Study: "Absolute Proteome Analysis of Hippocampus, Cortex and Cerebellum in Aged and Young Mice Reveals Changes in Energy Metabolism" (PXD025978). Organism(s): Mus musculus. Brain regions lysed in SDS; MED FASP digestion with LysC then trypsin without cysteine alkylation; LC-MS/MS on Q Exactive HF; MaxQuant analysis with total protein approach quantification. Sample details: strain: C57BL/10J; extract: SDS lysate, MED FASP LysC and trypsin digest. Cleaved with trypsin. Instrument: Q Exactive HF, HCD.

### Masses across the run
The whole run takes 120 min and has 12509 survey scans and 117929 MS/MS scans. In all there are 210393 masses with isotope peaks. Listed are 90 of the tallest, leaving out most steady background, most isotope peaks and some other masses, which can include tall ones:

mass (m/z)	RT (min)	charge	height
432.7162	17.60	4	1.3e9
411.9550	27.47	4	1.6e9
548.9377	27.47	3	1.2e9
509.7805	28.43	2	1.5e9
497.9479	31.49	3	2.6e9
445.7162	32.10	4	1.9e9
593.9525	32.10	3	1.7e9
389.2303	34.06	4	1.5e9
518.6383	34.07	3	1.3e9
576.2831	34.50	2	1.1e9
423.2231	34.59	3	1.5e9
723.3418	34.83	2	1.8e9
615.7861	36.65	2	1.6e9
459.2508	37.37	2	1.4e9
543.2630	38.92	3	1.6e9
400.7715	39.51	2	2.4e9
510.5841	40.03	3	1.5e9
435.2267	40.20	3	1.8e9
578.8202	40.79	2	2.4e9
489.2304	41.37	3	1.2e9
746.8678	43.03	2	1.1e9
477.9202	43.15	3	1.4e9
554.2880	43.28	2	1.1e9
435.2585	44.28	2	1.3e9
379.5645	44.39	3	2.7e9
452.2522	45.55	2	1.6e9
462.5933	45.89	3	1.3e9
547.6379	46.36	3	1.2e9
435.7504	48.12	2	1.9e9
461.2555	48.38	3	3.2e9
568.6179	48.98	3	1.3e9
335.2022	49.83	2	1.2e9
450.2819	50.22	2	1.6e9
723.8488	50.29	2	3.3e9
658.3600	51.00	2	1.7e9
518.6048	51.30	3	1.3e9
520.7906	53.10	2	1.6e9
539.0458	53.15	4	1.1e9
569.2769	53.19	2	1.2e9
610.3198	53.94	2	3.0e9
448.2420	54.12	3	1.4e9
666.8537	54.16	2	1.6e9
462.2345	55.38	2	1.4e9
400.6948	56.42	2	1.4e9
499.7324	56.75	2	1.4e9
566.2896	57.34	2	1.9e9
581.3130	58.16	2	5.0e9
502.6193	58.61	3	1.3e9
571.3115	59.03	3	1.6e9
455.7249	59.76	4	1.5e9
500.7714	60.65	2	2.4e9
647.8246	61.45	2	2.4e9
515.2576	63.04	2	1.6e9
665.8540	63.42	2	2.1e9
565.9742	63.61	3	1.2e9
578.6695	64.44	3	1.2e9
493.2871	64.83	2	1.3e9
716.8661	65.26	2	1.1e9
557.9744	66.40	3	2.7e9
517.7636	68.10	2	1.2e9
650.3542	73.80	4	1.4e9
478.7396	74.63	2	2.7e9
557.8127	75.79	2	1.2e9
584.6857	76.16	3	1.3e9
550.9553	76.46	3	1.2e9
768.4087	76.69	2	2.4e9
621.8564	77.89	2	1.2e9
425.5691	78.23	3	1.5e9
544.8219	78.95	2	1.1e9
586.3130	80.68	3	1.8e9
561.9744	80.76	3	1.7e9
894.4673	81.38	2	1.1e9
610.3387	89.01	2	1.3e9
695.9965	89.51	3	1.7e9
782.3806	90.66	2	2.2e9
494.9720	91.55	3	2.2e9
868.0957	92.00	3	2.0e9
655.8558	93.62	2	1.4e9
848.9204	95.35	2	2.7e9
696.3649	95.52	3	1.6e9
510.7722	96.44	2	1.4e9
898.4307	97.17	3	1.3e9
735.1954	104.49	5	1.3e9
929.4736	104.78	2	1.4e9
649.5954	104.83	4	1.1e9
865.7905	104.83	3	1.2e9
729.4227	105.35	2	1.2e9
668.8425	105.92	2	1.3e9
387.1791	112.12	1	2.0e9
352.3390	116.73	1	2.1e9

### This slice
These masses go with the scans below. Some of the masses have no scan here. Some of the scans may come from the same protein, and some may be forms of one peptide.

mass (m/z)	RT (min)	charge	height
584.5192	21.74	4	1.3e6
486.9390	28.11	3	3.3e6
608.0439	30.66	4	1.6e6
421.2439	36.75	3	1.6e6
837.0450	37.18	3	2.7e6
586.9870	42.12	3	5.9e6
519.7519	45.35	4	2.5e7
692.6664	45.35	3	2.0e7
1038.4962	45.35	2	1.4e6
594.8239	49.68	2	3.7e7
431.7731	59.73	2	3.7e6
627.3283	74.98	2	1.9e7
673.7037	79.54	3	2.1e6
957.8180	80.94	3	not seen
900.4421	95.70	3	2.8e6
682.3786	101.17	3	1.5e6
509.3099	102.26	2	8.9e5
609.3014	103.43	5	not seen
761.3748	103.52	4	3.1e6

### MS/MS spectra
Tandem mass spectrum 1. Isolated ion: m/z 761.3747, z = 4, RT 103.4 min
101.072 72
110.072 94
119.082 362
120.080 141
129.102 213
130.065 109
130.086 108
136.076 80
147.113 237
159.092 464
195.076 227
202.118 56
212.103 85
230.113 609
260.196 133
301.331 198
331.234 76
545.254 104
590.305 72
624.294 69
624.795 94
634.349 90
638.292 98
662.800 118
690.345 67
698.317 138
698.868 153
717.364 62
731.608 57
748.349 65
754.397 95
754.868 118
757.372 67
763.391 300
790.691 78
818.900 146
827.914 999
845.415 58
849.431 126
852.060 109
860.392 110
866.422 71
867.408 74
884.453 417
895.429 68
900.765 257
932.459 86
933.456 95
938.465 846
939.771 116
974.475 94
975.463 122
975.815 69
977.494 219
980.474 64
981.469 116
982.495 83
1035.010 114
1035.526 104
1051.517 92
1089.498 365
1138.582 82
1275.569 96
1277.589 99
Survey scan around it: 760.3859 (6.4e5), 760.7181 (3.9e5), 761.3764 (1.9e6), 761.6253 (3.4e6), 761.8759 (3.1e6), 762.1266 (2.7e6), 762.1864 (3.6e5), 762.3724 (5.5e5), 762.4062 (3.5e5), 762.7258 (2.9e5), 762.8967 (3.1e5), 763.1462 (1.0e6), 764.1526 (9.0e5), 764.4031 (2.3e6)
What each peak is: y1 at 147.113 | y2 at 260.196 | y3 at 331.234 | y11++ at 634.349 | y12++ at 698.868 | y13++ at 763.391 | y14++ at 827.914 | y15++ at 884.453 | y16++ at 977.494 | y17++ at 1035.010 | y17+++ at 690.345 | y22+++ at 900.765 | y23+++ at 938.465 | b2 at 230.113 | b6 at 717.364 | b8 at 974.475 | b9 at 1089.498 | b9++ at 545.254 | b10 at 1275.569 | b10++ at 638.292 | y1-H2O at 129.102 | y1-NH3 at 130.086 | y14-H2O++ at 818.900 | b2-H2O at 212.103 | a2 at 202.118 | imm. Q at 101.072 | imm. H at 110.072 | imm. W at 159.092
What it could be:
#1 TQLSRMQEDWIEEECHRVEAQLALK | 99%

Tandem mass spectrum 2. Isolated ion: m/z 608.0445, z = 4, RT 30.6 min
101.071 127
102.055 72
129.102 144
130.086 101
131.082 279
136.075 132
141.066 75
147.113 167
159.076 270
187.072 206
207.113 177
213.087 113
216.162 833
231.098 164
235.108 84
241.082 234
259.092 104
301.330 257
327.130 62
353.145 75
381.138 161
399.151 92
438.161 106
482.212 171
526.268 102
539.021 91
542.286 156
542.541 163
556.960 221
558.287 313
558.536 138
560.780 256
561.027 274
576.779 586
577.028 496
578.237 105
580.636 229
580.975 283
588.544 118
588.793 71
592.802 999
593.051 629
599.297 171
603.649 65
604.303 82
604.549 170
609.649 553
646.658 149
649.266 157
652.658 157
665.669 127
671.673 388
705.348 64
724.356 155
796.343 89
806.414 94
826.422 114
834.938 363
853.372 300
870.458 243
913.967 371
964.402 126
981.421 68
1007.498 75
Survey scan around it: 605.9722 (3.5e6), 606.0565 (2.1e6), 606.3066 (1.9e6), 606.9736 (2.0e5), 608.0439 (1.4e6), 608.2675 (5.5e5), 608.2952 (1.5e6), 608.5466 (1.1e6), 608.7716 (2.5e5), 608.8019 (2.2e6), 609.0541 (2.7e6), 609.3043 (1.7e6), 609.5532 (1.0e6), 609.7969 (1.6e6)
What each peak is: y1 at 147.113 | y5 at 599.297 | y15++ at 806.414 | y16++ at 834.938 | y16+++ at 556.960 | y17++ at 870.458 | y17+++ at 580.636 | y18++ at 913.967 | y18+++ at 609.649 | y19+++ at 652.658 | y20+++ at 671.673 | y21+++ at 705.348 | y22+++ at 724.356 | b2 at 259.092 | y1-H2O at 129.102 | y1-NH3 at 130.086 | y16-NH3++ at 826.422 | b2-H2O at 241.082 | b4-H2O at 399.151 | a1 at 102.055 | a2 at 231.098 | imm. Y at 136.075 | y17+++ 13C at 580.975
What it could be:
#1 EEGTGESAGGSPARSLTRSSTYTK | 90%

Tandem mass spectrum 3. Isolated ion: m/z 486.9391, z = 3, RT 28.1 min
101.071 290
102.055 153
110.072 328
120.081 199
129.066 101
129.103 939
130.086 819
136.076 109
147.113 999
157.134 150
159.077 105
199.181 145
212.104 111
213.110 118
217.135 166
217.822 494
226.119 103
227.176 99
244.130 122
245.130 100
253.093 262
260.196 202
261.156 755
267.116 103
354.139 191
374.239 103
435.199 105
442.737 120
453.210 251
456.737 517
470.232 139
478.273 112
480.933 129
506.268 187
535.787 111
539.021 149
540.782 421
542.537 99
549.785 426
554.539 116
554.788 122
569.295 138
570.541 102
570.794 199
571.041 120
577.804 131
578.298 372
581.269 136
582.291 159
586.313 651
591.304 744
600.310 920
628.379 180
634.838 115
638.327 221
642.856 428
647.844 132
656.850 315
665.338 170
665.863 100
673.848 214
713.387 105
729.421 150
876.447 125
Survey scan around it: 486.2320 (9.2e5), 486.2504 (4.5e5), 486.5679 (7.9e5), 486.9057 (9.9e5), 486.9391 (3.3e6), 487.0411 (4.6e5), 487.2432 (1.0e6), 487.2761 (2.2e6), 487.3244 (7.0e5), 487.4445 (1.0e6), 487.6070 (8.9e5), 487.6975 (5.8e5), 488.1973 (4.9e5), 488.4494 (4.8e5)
What each peak is: y1 at 147.113 | y2 at 260.196 | b7++ at 456.737 | b8++ at 506.268 | b9++ at 549.785 | b10++ at 600.310 | b11++ at 656.850 | y1-H2O at 129.103 | y1-NH3 at 130.086 | y11-H2O++ at 642.856 | b9-H2O++ at 540.782 | b10-H2O++ at 591.304 | b11-H2O++ at 647.844 | parent-H2O+++ at 480.933 | imm. E at 102.055
What it could be:
#1 RRNIENEVSTLK | 90%

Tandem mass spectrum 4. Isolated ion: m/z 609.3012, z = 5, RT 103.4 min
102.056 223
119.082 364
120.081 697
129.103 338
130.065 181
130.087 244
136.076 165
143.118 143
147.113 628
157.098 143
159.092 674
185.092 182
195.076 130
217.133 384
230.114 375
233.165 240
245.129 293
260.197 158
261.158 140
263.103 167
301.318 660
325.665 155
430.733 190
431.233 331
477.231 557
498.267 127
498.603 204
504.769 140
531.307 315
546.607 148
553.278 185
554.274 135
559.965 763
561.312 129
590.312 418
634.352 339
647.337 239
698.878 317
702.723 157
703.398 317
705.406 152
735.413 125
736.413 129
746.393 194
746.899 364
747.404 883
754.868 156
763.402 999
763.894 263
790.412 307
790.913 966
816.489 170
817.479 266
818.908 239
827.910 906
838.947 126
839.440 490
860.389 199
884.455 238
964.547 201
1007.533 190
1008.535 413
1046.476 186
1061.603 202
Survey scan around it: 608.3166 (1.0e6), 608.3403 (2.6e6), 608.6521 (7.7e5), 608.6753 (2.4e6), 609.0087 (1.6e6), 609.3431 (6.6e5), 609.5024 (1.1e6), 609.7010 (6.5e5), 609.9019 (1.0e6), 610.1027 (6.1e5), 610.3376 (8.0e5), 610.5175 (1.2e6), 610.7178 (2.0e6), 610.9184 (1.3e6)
Same neutral mass as scan 1, in a different charge state and at about the same time. The peaks in common include scan 1's b2, y1, y2, y11++, y12++, y13++, y14++ and y15++.
What each peak is: y1 at 147.113 | y2 at 260.197 | y11++ at 634.352 | y12++ at 698.878 | y13++ at 763.402 | y14++ at 827.910 | y15++ at 884.455 | b2 at 230.114 | y1-H2O at 129.103 | y1-NH3 at 130.087 | y14-H2O++ at 818.908 | imm. E at 102.056 | imm. W at 159.092
What it could be:
#1 TQLSRMQEDWIEEECHRVEAQLALK | 90%

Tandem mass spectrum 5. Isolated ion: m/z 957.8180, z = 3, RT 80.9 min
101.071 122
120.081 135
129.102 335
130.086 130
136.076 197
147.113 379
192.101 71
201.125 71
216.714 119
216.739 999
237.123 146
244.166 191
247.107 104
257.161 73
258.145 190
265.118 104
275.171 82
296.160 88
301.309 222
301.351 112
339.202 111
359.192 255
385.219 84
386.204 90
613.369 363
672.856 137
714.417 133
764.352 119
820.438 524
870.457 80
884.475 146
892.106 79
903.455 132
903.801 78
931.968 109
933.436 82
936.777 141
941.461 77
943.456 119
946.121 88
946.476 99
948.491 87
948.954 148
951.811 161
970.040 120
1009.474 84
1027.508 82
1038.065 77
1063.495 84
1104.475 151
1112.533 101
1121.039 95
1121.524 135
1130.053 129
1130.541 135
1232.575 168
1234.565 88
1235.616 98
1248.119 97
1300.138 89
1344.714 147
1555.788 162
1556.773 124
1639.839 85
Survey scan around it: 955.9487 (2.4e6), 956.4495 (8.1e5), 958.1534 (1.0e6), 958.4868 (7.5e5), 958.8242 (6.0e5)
What each peak is: y1 at 147.113 | y2 at 275.171 | y5 at 613.369 | y6 at 714.417 | y11 at 1344.714 | y11++ at 672.856 | y14 at 1639.839 | y14++ at 820.438 | y15++ at 884.475 | y18++ at 1038.065 | y24+++ at 903.455 | b2 at 265.118 | b10 at 1104.475 | b11 at 1232.575 | b14++ at 764.352 | b17++ at 941.461 | b20++ at 1130.053 | y1-H2O at 129.102 | y1-NH3 at 130.086 | y2-H2O at 257.161 | y2-NH3 at 258.145 | y3-H2O at 385.219 | y3-NH3 at 386.204 | b2-H2O at 247.107 | b20-H2O++ at 1121.039 | b20-NH3++ at 1121.524 | a2 at 237.123 | parent-H2O+++ at 951.811 | PPT internal at 296.160 | PLQ internal at 339.202 | imm. Q at 101.071 | imm. Y at 136.076
What it could be:
#1 YTLCSDNHGIKPPTPEQYLTPLQQK | 90%

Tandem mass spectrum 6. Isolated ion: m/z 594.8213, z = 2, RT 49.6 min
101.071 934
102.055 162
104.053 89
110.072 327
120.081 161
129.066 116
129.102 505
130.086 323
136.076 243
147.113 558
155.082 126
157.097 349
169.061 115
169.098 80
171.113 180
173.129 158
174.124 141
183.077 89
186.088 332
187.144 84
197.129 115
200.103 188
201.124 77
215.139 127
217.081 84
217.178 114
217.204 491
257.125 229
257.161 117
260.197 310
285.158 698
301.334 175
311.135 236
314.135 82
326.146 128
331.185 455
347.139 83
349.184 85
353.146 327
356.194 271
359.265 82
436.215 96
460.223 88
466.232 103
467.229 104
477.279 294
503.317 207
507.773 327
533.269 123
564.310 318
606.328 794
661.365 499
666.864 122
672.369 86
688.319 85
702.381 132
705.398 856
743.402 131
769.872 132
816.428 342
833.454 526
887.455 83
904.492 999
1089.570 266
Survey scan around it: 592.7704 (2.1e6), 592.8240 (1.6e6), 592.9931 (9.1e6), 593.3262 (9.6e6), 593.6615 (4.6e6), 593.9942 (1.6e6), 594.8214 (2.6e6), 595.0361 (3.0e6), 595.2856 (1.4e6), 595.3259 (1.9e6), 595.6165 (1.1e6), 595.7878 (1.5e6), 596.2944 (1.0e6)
What each peak is: y1 at 147.113 | y2 at 260.197 | y3 at 359.265 | y5 at 503.317 | y6 at 606.328 | y7 at 705.398 | y8 at 833.454 | y9 at 904.492 | y11 at 1089.570 | b2 at 157.097 | b3 at 285.158 | b4 at 356.194 | y1-NH3 at 130.086 | y8-NH3 at 816.428 | y10-H2O++ at 507.773 | b5-NH3 at 467.229 | a2 at 129.102 | a3 at 257.161 | GQ internal at 186.088 | QA internal at 200.103 | GQA internal at 257.125 | VCGS internal at 347.139 | imm. Q at 101.071
What it could be:
#1 VGQAQVCGSVLK | 99%

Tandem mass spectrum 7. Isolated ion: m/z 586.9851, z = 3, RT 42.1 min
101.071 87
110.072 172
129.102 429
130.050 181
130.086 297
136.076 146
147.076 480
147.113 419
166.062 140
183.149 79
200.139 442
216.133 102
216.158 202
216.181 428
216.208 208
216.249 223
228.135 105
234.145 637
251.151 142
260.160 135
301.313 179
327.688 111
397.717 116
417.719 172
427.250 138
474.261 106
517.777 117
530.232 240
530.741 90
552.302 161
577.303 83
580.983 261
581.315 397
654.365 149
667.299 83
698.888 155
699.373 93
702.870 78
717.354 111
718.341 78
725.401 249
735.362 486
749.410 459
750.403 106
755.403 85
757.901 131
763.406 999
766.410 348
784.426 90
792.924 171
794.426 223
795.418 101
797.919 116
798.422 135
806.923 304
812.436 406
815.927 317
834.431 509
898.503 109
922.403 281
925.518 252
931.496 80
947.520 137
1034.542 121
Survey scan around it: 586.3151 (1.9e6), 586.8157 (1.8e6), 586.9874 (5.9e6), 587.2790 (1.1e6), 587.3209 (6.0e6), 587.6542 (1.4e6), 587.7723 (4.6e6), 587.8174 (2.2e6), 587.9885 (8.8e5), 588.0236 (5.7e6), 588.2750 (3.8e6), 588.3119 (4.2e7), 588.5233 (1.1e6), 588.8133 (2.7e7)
What each peak is: y1 at 147.113 | y2 at 234.145 | y6 at 735.362 | y7 at 834.431 | y7++ at 417.719 | y8 at 947.520 | y8++ at 474.261 | y9 at 1034.542 | y9++ at 517.777 | y14++ at 766.410 | b2 at 228.135 | b6 at 654.365 | b6++ at 327.688 | b7 at 725.401 | b8 at 812.436 | b9 at 925.518 | b13++ at 698.888 | b14++ at 763.406 | b15++ at 806.923 | y1-H2O at 129.102 | y1-NH3 at 130.086 | y2-H2O at 216.133 | y6-H2O at 717.354 | y6-NH3 at 718.341 | y14-NH3++ at 757.901 | b8-H2O at 794.426 | b8-NH3 at 795.418 | b8-H2O++ at 397.717 | b15-H2O++ at 797.919 | a2 at 200.139 | parent-H2O+++ at 580.983 | parent-NH3+++ at 581.315 | imm. Q at 101.071 | b15-H2O++ 13C at 798.422
What it could be:
#1 NIQRAAASLVSREESK | 99%

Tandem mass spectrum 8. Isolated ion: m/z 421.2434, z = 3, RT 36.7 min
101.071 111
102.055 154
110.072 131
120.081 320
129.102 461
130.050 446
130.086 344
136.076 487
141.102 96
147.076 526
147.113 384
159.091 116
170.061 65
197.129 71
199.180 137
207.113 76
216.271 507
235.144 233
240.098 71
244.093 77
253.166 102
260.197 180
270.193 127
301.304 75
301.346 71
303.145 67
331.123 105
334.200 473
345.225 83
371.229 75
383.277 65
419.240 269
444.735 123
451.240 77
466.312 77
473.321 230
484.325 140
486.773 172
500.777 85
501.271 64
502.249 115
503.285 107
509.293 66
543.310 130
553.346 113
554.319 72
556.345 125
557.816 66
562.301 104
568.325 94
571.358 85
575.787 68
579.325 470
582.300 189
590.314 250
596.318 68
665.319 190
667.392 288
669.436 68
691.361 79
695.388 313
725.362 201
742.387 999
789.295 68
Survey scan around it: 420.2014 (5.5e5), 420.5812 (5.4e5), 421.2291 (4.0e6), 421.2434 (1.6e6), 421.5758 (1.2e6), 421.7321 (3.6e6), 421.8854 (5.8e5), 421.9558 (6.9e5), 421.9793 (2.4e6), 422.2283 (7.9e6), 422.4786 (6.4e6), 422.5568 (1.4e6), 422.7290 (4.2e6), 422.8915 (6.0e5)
What each peak is: y1 at 147.113 | y2 at 260.197 | y4 at 503.285 | y5 at 590.314 | y6 at 691.361 | b2 at 270.193 | b3 at 383.277 | b4 at 484.325 | b5 at 571.358 | y1-H2O at 129.102 | y1-NH3 at 130.086 | y3-H2O at 371.229 | b2-NH3 at 253.166 | b4-H2O at 466.312 | b5-H2O at 553.346 | imm. E at 102.055
What it could be:
#1 LRLTSTSNELK | 99%

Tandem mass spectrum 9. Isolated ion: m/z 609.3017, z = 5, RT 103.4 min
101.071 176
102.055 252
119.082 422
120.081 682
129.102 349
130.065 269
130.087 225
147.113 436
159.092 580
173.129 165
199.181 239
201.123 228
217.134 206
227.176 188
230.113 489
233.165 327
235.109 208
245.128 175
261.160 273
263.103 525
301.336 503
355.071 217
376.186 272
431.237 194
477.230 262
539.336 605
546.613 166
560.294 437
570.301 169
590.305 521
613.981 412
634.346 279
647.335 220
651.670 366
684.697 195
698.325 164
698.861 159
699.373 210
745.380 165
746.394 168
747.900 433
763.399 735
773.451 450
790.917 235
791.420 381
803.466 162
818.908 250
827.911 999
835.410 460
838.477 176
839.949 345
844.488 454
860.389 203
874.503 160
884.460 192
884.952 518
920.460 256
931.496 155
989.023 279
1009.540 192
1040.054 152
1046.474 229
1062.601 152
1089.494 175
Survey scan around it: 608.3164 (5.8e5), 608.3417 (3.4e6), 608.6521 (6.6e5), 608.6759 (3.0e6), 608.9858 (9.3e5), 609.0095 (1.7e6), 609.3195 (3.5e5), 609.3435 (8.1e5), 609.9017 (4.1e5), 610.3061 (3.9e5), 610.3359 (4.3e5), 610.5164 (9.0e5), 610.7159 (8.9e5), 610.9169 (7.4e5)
Same neutral mass as scan 1, in a different charge state and at about the same time. Shared peaks include that scan's b2, b9, y1, y11++, y12++, y13++, y14++ and y15++.
What each peak is: y1 at 147.113 | y11++ at 634.346 | y12++ at 698.861 | y13++ at 763.399 | y14++ at 827.911 | y15++ at 884.460 | b2 at 230.113 | b9 at 1089.494 | y1-H2O at 129.102 | y1-NH3 at 130.087 | y14-H2O++ at 818.908 | imm. Q at 101.071 | imm. E at 102.055 | imm. W at 159.092
What it could be:
#1 TQLSRMQEDWIEEECHRVEAQLALK | 90%

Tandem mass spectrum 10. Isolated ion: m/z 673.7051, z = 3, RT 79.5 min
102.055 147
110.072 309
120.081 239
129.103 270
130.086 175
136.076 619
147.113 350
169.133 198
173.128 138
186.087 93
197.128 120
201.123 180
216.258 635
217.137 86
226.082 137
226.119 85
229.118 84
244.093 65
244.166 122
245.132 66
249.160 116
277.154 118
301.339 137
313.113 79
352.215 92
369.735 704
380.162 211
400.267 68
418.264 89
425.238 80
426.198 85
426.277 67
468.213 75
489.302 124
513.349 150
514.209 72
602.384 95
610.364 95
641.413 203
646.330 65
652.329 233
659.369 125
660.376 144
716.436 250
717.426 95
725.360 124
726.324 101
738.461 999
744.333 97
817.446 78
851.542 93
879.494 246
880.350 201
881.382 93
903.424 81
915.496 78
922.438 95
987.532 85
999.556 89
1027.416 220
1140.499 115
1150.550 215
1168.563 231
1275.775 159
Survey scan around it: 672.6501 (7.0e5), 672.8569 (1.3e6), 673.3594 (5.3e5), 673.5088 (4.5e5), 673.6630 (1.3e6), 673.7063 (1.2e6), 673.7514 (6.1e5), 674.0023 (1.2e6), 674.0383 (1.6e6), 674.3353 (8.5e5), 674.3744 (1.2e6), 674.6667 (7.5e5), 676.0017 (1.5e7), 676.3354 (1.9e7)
What each peak is: y1 at 147.113 | y2 at 244.166 | y3 at 400.267 | y4 at 513.349 | y5 at 641.413 | y6 at 738.461 | y6++ at 369.735 | y7 at 851.542 | y7++ at 426.277 | y11 at 1275.775 | b2 at 244.093 | b6 at 744.333 | b10 at 1168.563 | y1-H2O at 129.103 | y1-NH3 at 130.086 | b2-H2O at 226.082 | b3-H2O at 313.113 | b4-H2O at 426.198 | b6-H2O at 726.324 | b8-H2O at 922.438 | b10-H2O at 1150.550 | a1 at 102.055 | PV-CO internal at 169.133 | SL-CO internal at 173.128 | PV internal at 197.128 | SL internal at 201.123 | PQ internal at 226.119 | LD internal at 229.118 | LY-CO internal at 249.160 | LY internal at 277.154 | PVLD internal at 425.238 | imm. H at 110.072 | imm. Y at 136.076
What it could be:
#1 ENSLYHPVLDIPQIRPK | 99%

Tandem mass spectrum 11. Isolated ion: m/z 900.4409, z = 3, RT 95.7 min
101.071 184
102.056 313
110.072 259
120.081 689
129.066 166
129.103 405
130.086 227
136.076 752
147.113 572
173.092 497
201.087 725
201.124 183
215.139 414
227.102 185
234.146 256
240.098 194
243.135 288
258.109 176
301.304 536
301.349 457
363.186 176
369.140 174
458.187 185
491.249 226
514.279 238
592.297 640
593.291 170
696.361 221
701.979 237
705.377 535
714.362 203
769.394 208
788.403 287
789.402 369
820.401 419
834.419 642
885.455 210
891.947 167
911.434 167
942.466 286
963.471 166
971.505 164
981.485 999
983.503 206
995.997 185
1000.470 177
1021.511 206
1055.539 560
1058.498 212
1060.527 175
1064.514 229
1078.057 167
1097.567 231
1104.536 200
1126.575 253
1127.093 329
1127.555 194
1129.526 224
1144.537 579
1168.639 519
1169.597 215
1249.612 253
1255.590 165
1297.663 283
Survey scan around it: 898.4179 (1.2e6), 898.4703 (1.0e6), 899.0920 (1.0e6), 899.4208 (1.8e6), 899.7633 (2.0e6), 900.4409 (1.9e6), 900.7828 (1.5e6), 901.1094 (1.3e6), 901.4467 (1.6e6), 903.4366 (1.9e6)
What each peak is: y1 at 147.113 | y2 at 234.146 | y3 at 363.186 | y4 at 491.249 | y5 at 592.297 | y6 at 705.377 | y7 at 834.419 | y8 at 981.485 | y9 at 1144.537 | y17++ at 1021.511 | y18++ at 1078.057 | b2 at 201.087 | b8 at 885.455 | b9 at 942.466 | b10 at 1055.539 | b11 at 1168.639 | b12 at 1297.663 | y1-H2O at 129.103 | y1-NH3 at 130.086 | y8-H2O at 963.471 | y10-H2O at 1255.590 | b14-H2O++ at 769.394 | a2 at 173.092 | LT internal at 215.139 | EQ-H2O internal at 240.098 | LE internal at 243.135 | EQ internal at 258.109 | imm. Q at 101.071 | imm. E at 102.056 | imm. F at 120.081 | imm. Y at 136.076
What it could be:
#1 AESEQLARGILEEQ[+0.9840]YFELTQESK | 80%
#2 AESEQLARGILEEQYFELTQESK with an M+1 precursor | 5%
The 1 Da shift has two readings: isotope or deamidation.

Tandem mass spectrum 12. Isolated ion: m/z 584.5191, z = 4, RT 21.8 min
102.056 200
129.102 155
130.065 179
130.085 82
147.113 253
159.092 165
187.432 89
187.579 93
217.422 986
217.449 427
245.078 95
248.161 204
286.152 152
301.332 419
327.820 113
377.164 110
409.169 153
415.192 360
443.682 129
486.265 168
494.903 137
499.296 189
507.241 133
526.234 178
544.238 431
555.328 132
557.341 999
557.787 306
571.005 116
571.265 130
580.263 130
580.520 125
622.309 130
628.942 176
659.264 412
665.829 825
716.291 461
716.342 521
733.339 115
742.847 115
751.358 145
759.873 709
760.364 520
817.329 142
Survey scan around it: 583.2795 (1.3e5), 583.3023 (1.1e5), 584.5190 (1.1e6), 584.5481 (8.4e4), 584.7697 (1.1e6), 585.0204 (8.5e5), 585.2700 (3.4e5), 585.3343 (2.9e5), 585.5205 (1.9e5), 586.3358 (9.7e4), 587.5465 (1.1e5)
What each peak is: y1 at 147.113 | y2 at 248.161 | y9++ at 557.787 | y10++ at 622.309 | y11++ at 665.829 | y12++ at 716.342 | y13++ at 759.873 | b2 at 286.152 | b3 at 415.192 | b4 at 544.238 | b5 at 659.264 | b6 at 716.291 | b7 at 817.329 | b7++ at 409.169 | y1-H2O at 129.102 | y1-NH3 at 130.085 | y13-NH3++ at 751.358 | b4-H2O at 526.234 | b8-H2O++ at 443.682 | parent-NH3++++ at 580.263 | EN[+0.9840] internal at 245.078 | TSTS internal at 377.164 | imm. E at 102.056 | imm. W at 159.092
What it could be:
#1 REEEN[+0.9840]GTSTSEHVRNSSWTK | 99%

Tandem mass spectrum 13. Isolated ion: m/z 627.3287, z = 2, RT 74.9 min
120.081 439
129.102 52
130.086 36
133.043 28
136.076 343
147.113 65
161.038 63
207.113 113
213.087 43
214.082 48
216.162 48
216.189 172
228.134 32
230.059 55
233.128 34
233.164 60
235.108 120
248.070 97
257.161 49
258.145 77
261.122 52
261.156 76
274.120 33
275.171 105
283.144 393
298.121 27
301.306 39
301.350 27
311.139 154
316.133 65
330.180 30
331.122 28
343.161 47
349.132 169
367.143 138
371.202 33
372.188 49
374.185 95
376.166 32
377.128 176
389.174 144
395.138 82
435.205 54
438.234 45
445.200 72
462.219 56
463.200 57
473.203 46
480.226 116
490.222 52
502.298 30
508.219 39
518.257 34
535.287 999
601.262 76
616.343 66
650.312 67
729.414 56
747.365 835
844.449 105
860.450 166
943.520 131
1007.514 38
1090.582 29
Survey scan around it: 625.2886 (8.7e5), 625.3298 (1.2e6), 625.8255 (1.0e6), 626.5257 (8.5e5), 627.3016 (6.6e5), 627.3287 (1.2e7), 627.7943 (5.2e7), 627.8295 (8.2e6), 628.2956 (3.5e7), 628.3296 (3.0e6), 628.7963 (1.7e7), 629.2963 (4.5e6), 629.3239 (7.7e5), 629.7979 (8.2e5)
What each peak is: y1 at 147.113 | y2 at 261.156 | y4 at 502.298 | y5 at 616.343 | y6 at 729.414 | y7 at 844.449 | y8 at 943.520 | y9 at 1090.582 | b2 at 311.139 | y1-H2O at 129.102 | y1-NH3 at 130.086 | y3-H2O at 371.202 | y3-NH3 at 372.188 | a2 at 283.144 | DIN internal at 343.161 | imm. F at 120.081 | imm. Y at 136.076
What it could be:
#1 YFVDINIQNK | 99%

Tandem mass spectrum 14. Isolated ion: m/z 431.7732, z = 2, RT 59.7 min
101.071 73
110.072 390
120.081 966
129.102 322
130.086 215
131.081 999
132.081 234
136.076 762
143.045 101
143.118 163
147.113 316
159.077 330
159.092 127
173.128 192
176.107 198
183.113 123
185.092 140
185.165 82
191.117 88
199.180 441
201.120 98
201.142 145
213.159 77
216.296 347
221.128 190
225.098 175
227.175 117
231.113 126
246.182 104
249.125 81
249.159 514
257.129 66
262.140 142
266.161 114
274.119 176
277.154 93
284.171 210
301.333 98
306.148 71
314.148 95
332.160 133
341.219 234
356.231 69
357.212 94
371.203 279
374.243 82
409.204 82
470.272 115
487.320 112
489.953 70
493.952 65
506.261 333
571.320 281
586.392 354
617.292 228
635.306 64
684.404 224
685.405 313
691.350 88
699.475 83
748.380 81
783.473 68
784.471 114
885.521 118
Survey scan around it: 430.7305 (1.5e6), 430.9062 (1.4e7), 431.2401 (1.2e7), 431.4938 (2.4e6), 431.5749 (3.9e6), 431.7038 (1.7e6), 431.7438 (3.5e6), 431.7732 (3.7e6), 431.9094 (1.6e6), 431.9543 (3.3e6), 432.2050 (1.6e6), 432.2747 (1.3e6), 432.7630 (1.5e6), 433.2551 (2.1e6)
What each peak is: y1 at 147.113 | y2 at 246.182 | y3 at 374.243 | y4 at 487.320 | y5 at 586.392 | y6 at 699.475 | b2 at 277.154 | y1-H2O at 129.102 | y1-NH3 at 130.086 | y3-H2O at 356.231 | y3-NH3 at 357.212 | a2 at 249.159 | VIQ internal at 341.219 | imm. Q at 101.071 | imm. Y at 136.076
What it could be:
#1 YIVIQVK | 99%
Probable co-eluting peptide: SAFTTVLTVSHK (3+, m/z 430.91): b2 at 159.077 | y2 at 284.171 | y3 at 371.203 | y4 at 470.272 | y5 at 571.320 | y6 at 684.404 | y7 at 783.473

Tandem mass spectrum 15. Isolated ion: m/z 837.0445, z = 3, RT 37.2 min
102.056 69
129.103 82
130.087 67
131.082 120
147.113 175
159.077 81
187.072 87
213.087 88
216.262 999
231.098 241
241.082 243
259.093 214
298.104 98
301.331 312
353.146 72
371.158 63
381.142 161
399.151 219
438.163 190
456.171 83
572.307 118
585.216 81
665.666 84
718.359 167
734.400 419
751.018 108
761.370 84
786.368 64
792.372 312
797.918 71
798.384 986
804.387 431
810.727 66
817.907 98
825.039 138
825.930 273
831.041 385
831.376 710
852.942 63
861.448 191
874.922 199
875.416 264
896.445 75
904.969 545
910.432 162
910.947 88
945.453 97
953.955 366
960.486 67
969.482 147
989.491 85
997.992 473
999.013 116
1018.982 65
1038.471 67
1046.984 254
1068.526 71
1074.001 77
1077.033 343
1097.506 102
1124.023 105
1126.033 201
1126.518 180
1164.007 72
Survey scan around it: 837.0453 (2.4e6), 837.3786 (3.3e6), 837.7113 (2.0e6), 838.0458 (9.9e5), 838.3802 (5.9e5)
Relative to scan 2, the neutral mass is about 79.96 Da heavier. Recurring here: scan 2's b2 and y1. Moved by the same mass, divided by the ion's charge: scan 2's y16++ to 874.922, y17++ to 910.432, y18++ to 953.955, y22+++ to 751.018.
What each peak is: y1 at 147.113 | y10++ at 572.307 | y13++ at 734.400 | y14++ at 817.907 | y16++ at 874.922 | y17++ at 910.432 | y18++ at 953.955 | y20++ at 1046.984 | y21++ at 1097.506 | y22++ at 1126.033 | y22+++ at 751.018 | b2 at 259.093 | y1-H2O at 129.103 | y1-NH3 at 130.087 | y16-H3PO4++ at 825.930 | y17-H3PO4++ at 861.448 | y18-H3PO4++ at 904.969 | y18-NH3++ at 945.453 | y19-H3PO4++ at 969.482 | y20-H3PO4++ at 997.992 | y20-NH3++ at 1038.471 | y22-H3PO4++ at 1077.033 | b2-H2O at 241.082 | b3-H2O at 298.104 | b4-H2O at 399.151 | b5-H2O at 456.171 | b6-H2O at 585.216 | a1 at 102.056 | a2 at 231.098 | parent-H3PO4+++ at 804.387 | parent-H2O+++ at 831.041 | parent-NH3+++ at 831.376 | GT-CO internal at 131.082 | GT internal at 159.077 | EG internal at 187.072 | y16++ 13C at 875.416
What it could be:
#1 EEGTGESAGGS[+79.9663]PARSLTRSSTYTK | 90%

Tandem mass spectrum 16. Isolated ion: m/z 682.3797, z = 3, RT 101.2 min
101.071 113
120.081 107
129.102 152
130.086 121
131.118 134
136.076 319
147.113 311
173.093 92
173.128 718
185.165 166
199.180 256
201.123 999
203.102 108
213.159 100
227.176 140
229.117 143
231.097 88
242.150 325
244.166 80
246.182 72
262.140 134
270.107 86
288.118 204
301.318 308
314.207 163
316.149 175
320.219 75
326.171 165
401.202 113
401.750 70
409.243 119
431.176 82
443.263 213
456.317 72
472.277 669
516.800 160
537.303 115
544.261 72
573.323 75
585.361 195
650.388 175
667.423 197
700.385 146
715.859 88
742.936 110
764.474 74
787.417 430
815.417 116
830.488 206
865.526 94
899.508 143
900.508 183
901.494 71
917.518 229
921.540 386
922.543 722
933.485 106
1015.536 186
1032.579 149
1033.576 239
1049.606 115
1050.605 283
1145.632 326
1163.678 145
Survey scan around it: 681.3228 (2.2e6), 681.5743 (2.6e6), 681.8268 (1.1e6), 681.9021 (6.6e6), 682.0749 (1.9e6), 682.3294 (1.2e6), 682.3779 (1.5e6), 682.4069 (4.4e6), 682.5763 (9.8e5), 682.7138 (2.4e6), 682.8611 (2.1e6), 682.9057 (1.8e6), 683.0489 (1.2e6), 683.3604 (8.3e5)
What each peak is: y1 at 147.113 | y2 at 262.140 | y4 at 472.277 | y5 at 585.361 | y6 at 700.385 | y7 at 787.417 | y8 at 900.508 | y9 at 1015.536 | b2 at 213.159 | b6 at 667.423 | b7 at 830.488 | b8 at 917.518 | b10 at 1145.632 | b10++ at 573.323 | y1-H2O at 129.102 | y1-NH3 at 130.086 | b8-H2O at 899.508 | a2 at 185.165 | SLD internal at 316.149 | DLP internal at 326.171 | DLSD internal at 431.176 | imm. Y at 136.076
What it could be:
#1 VLARNLYSLDLSDLPLDK | 99%
Probable co-eluting peptide: SLLQGTILQYVK (2+, m/z 681.90): b2 at 201.123 | y2 at 246.182 | b3 at 314.207 | y3 at 409.243 | y4 at 537.303 | y5 at 650.388 | y8 at 921.540

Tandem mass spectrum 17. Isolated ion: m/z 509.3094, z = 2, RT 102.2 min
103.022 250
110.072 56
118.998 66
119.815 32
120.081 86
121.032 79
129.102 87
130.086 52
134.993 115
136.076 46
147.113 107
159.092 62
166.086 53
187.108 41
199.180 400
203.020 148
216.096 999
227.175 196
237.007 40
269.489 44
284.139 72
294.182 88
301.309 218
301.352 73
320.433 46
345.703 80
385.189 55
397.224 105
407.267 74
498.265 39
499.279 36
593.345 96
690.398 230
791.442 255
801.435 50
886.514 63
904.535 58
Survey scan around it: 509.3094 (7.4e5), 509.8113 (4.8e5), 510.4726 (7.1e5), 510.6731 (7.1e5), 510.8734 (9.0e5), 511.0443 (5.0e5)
What each peak is: y1 at 147.113 | y2 at 294.182 | y3 at 407.267 | y4 at 593.345 | y5 at 690.398 | y5++ at 345.703 | y6 at 791.442 | y7 at 904.535 | b2 at 227.175 | y1-H2O at 129.102 | y1-NH3 at 130.086 | y7-H2O at 886.514 | a2 at 199.180 | PW internal at 284.139 | TPW internal at 385.189 | PWL internal at 397.224 | imm. F at 120.081 | imm. W at 159.092
What it could be:
#1 ILTPWLFK | 99%

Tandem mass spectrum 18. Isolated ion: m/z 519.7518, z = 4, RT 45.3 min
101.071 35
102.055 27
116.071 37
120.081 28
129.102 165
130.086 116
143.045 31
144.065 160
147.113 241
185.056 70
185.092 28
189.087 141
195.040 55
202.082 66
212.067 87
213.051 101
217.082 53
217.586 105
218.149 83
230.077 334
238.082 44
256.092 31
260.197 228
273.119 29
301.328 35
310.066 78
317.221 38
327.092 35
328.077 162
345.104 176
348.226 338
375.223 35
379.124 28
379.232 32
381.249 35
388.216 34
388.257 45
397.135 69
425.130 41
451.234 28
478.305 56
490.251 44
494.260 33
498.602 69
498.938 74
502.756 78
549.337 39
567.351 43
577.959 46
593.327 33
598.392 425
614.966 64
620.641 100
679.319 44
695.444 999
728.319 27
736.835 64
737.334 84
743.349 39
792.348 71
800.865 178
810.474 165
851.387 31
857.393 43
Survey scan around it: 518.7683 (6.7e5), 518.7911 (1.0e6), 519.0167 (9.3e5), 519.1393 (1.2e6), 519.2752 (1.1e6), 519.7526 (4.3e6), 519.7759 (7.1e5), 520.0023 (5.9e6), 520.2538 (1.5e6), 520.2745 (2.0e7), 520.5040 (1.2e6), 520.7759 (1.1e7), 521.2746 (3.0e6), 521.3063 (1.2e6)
What each peak is: y1 at 147.113 | y2 at 260.197 | y3 at 375.223 | y4 at 490.251 | y14+++ at 577.959 | y15+++ at 620.641 | b2 at 217.082 | b12++ at 737.334 | b14++ at 851.387 | y1-H2O at 129.102 | y1-NH3 at 130.086 | a2 at 189.087 | imm. Q at 101.071 | imm. E at 102.055
What it could be:
#1 DTQDRLQDRDTEIDDLK | 90%

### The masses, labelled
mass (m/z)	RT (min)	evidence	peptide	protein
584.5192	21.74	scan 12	REEEN[+0.9840]GTSTSEHVRNSSWTK	Ralgapa1
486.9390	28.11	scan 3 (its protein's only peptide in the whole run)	RRNIENEVSTLK	Rock1 (rests on one peptide)
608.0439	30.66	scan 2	EEGTGESAGGSPARSLTRSSTYTK	Snph
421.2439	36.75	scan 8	LRLTSTSNELK	Uvrag
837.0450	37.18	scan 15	EEGTGESAGGS[+79.9663]PARSLTRSSTYTK	Snph
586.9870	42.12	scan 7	NIQRAAASLVSREESK	Ralgapa1
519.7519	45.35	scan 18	DTQDRLQDRDTEIDDLK	Snph
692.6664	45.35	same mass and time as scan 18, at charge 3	DTQDRLQDRDTEIDDLK	Snph
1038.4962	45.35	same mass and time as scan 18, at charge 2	DTQDRLQDRDTEIDDLK	Snph
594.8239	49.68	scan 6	VGQAQVCGSVLK	Snph
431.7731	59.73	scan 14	YIVIQVK	Ralgapa1
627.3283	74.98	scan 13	YFVDINIQNK	Snph (or a close relative)
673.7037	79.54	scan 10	ENSLYHPVLDIPQIRPK	Ralgapa1
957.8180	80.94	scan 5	YTLCSDNHGIKPPTPEQYLTPLQQK	Snph
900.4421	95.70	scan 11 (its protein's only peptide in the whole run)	AESEQLARGILEEQ[+0.9840]YFELTQESK (uncertain)	Rock1 (rests on one peptide)
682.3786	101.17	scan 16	VLARNLYSLDLSDLPLDK	Ralgapa1
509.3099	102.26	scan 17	ILTPWLFK	Ralgapa1
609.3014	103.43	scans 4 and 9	TQLSRMQEDWIEEECHRVEAQLALK	Snph
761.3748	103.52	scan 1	TQLSRMQEDWIEEECHRVEAQLALK	Snph

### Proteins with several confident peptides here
- Scans 1, 2, 4, 5, 6, 9, 13, 15 and 18: 6 peptides of Syntaphilin (Snph, Q80U23). These scans cover residues 58-82, 95-136, 166-175, 194-217 and 332-343 of its 495 residues. 1 of the peptides could also come from a close relative.
- Scans 3 and 11: 2 peptides of Rho-associated protein kinase 1 (Rock1, P70335). These scans cover residues 509-520 and 899-921 of its 1354 residues.
- Scans 7, 10, 12, 14, 16 and 17: 6 peptides of Ral GTPase-activating protein subunit alpha-1 (Ralgapa1, Q6GYP7). These scans cover residues 217-223, 259-275, 335-350, 481-500, 671-688 and 1125-1132 of its 2035 residues.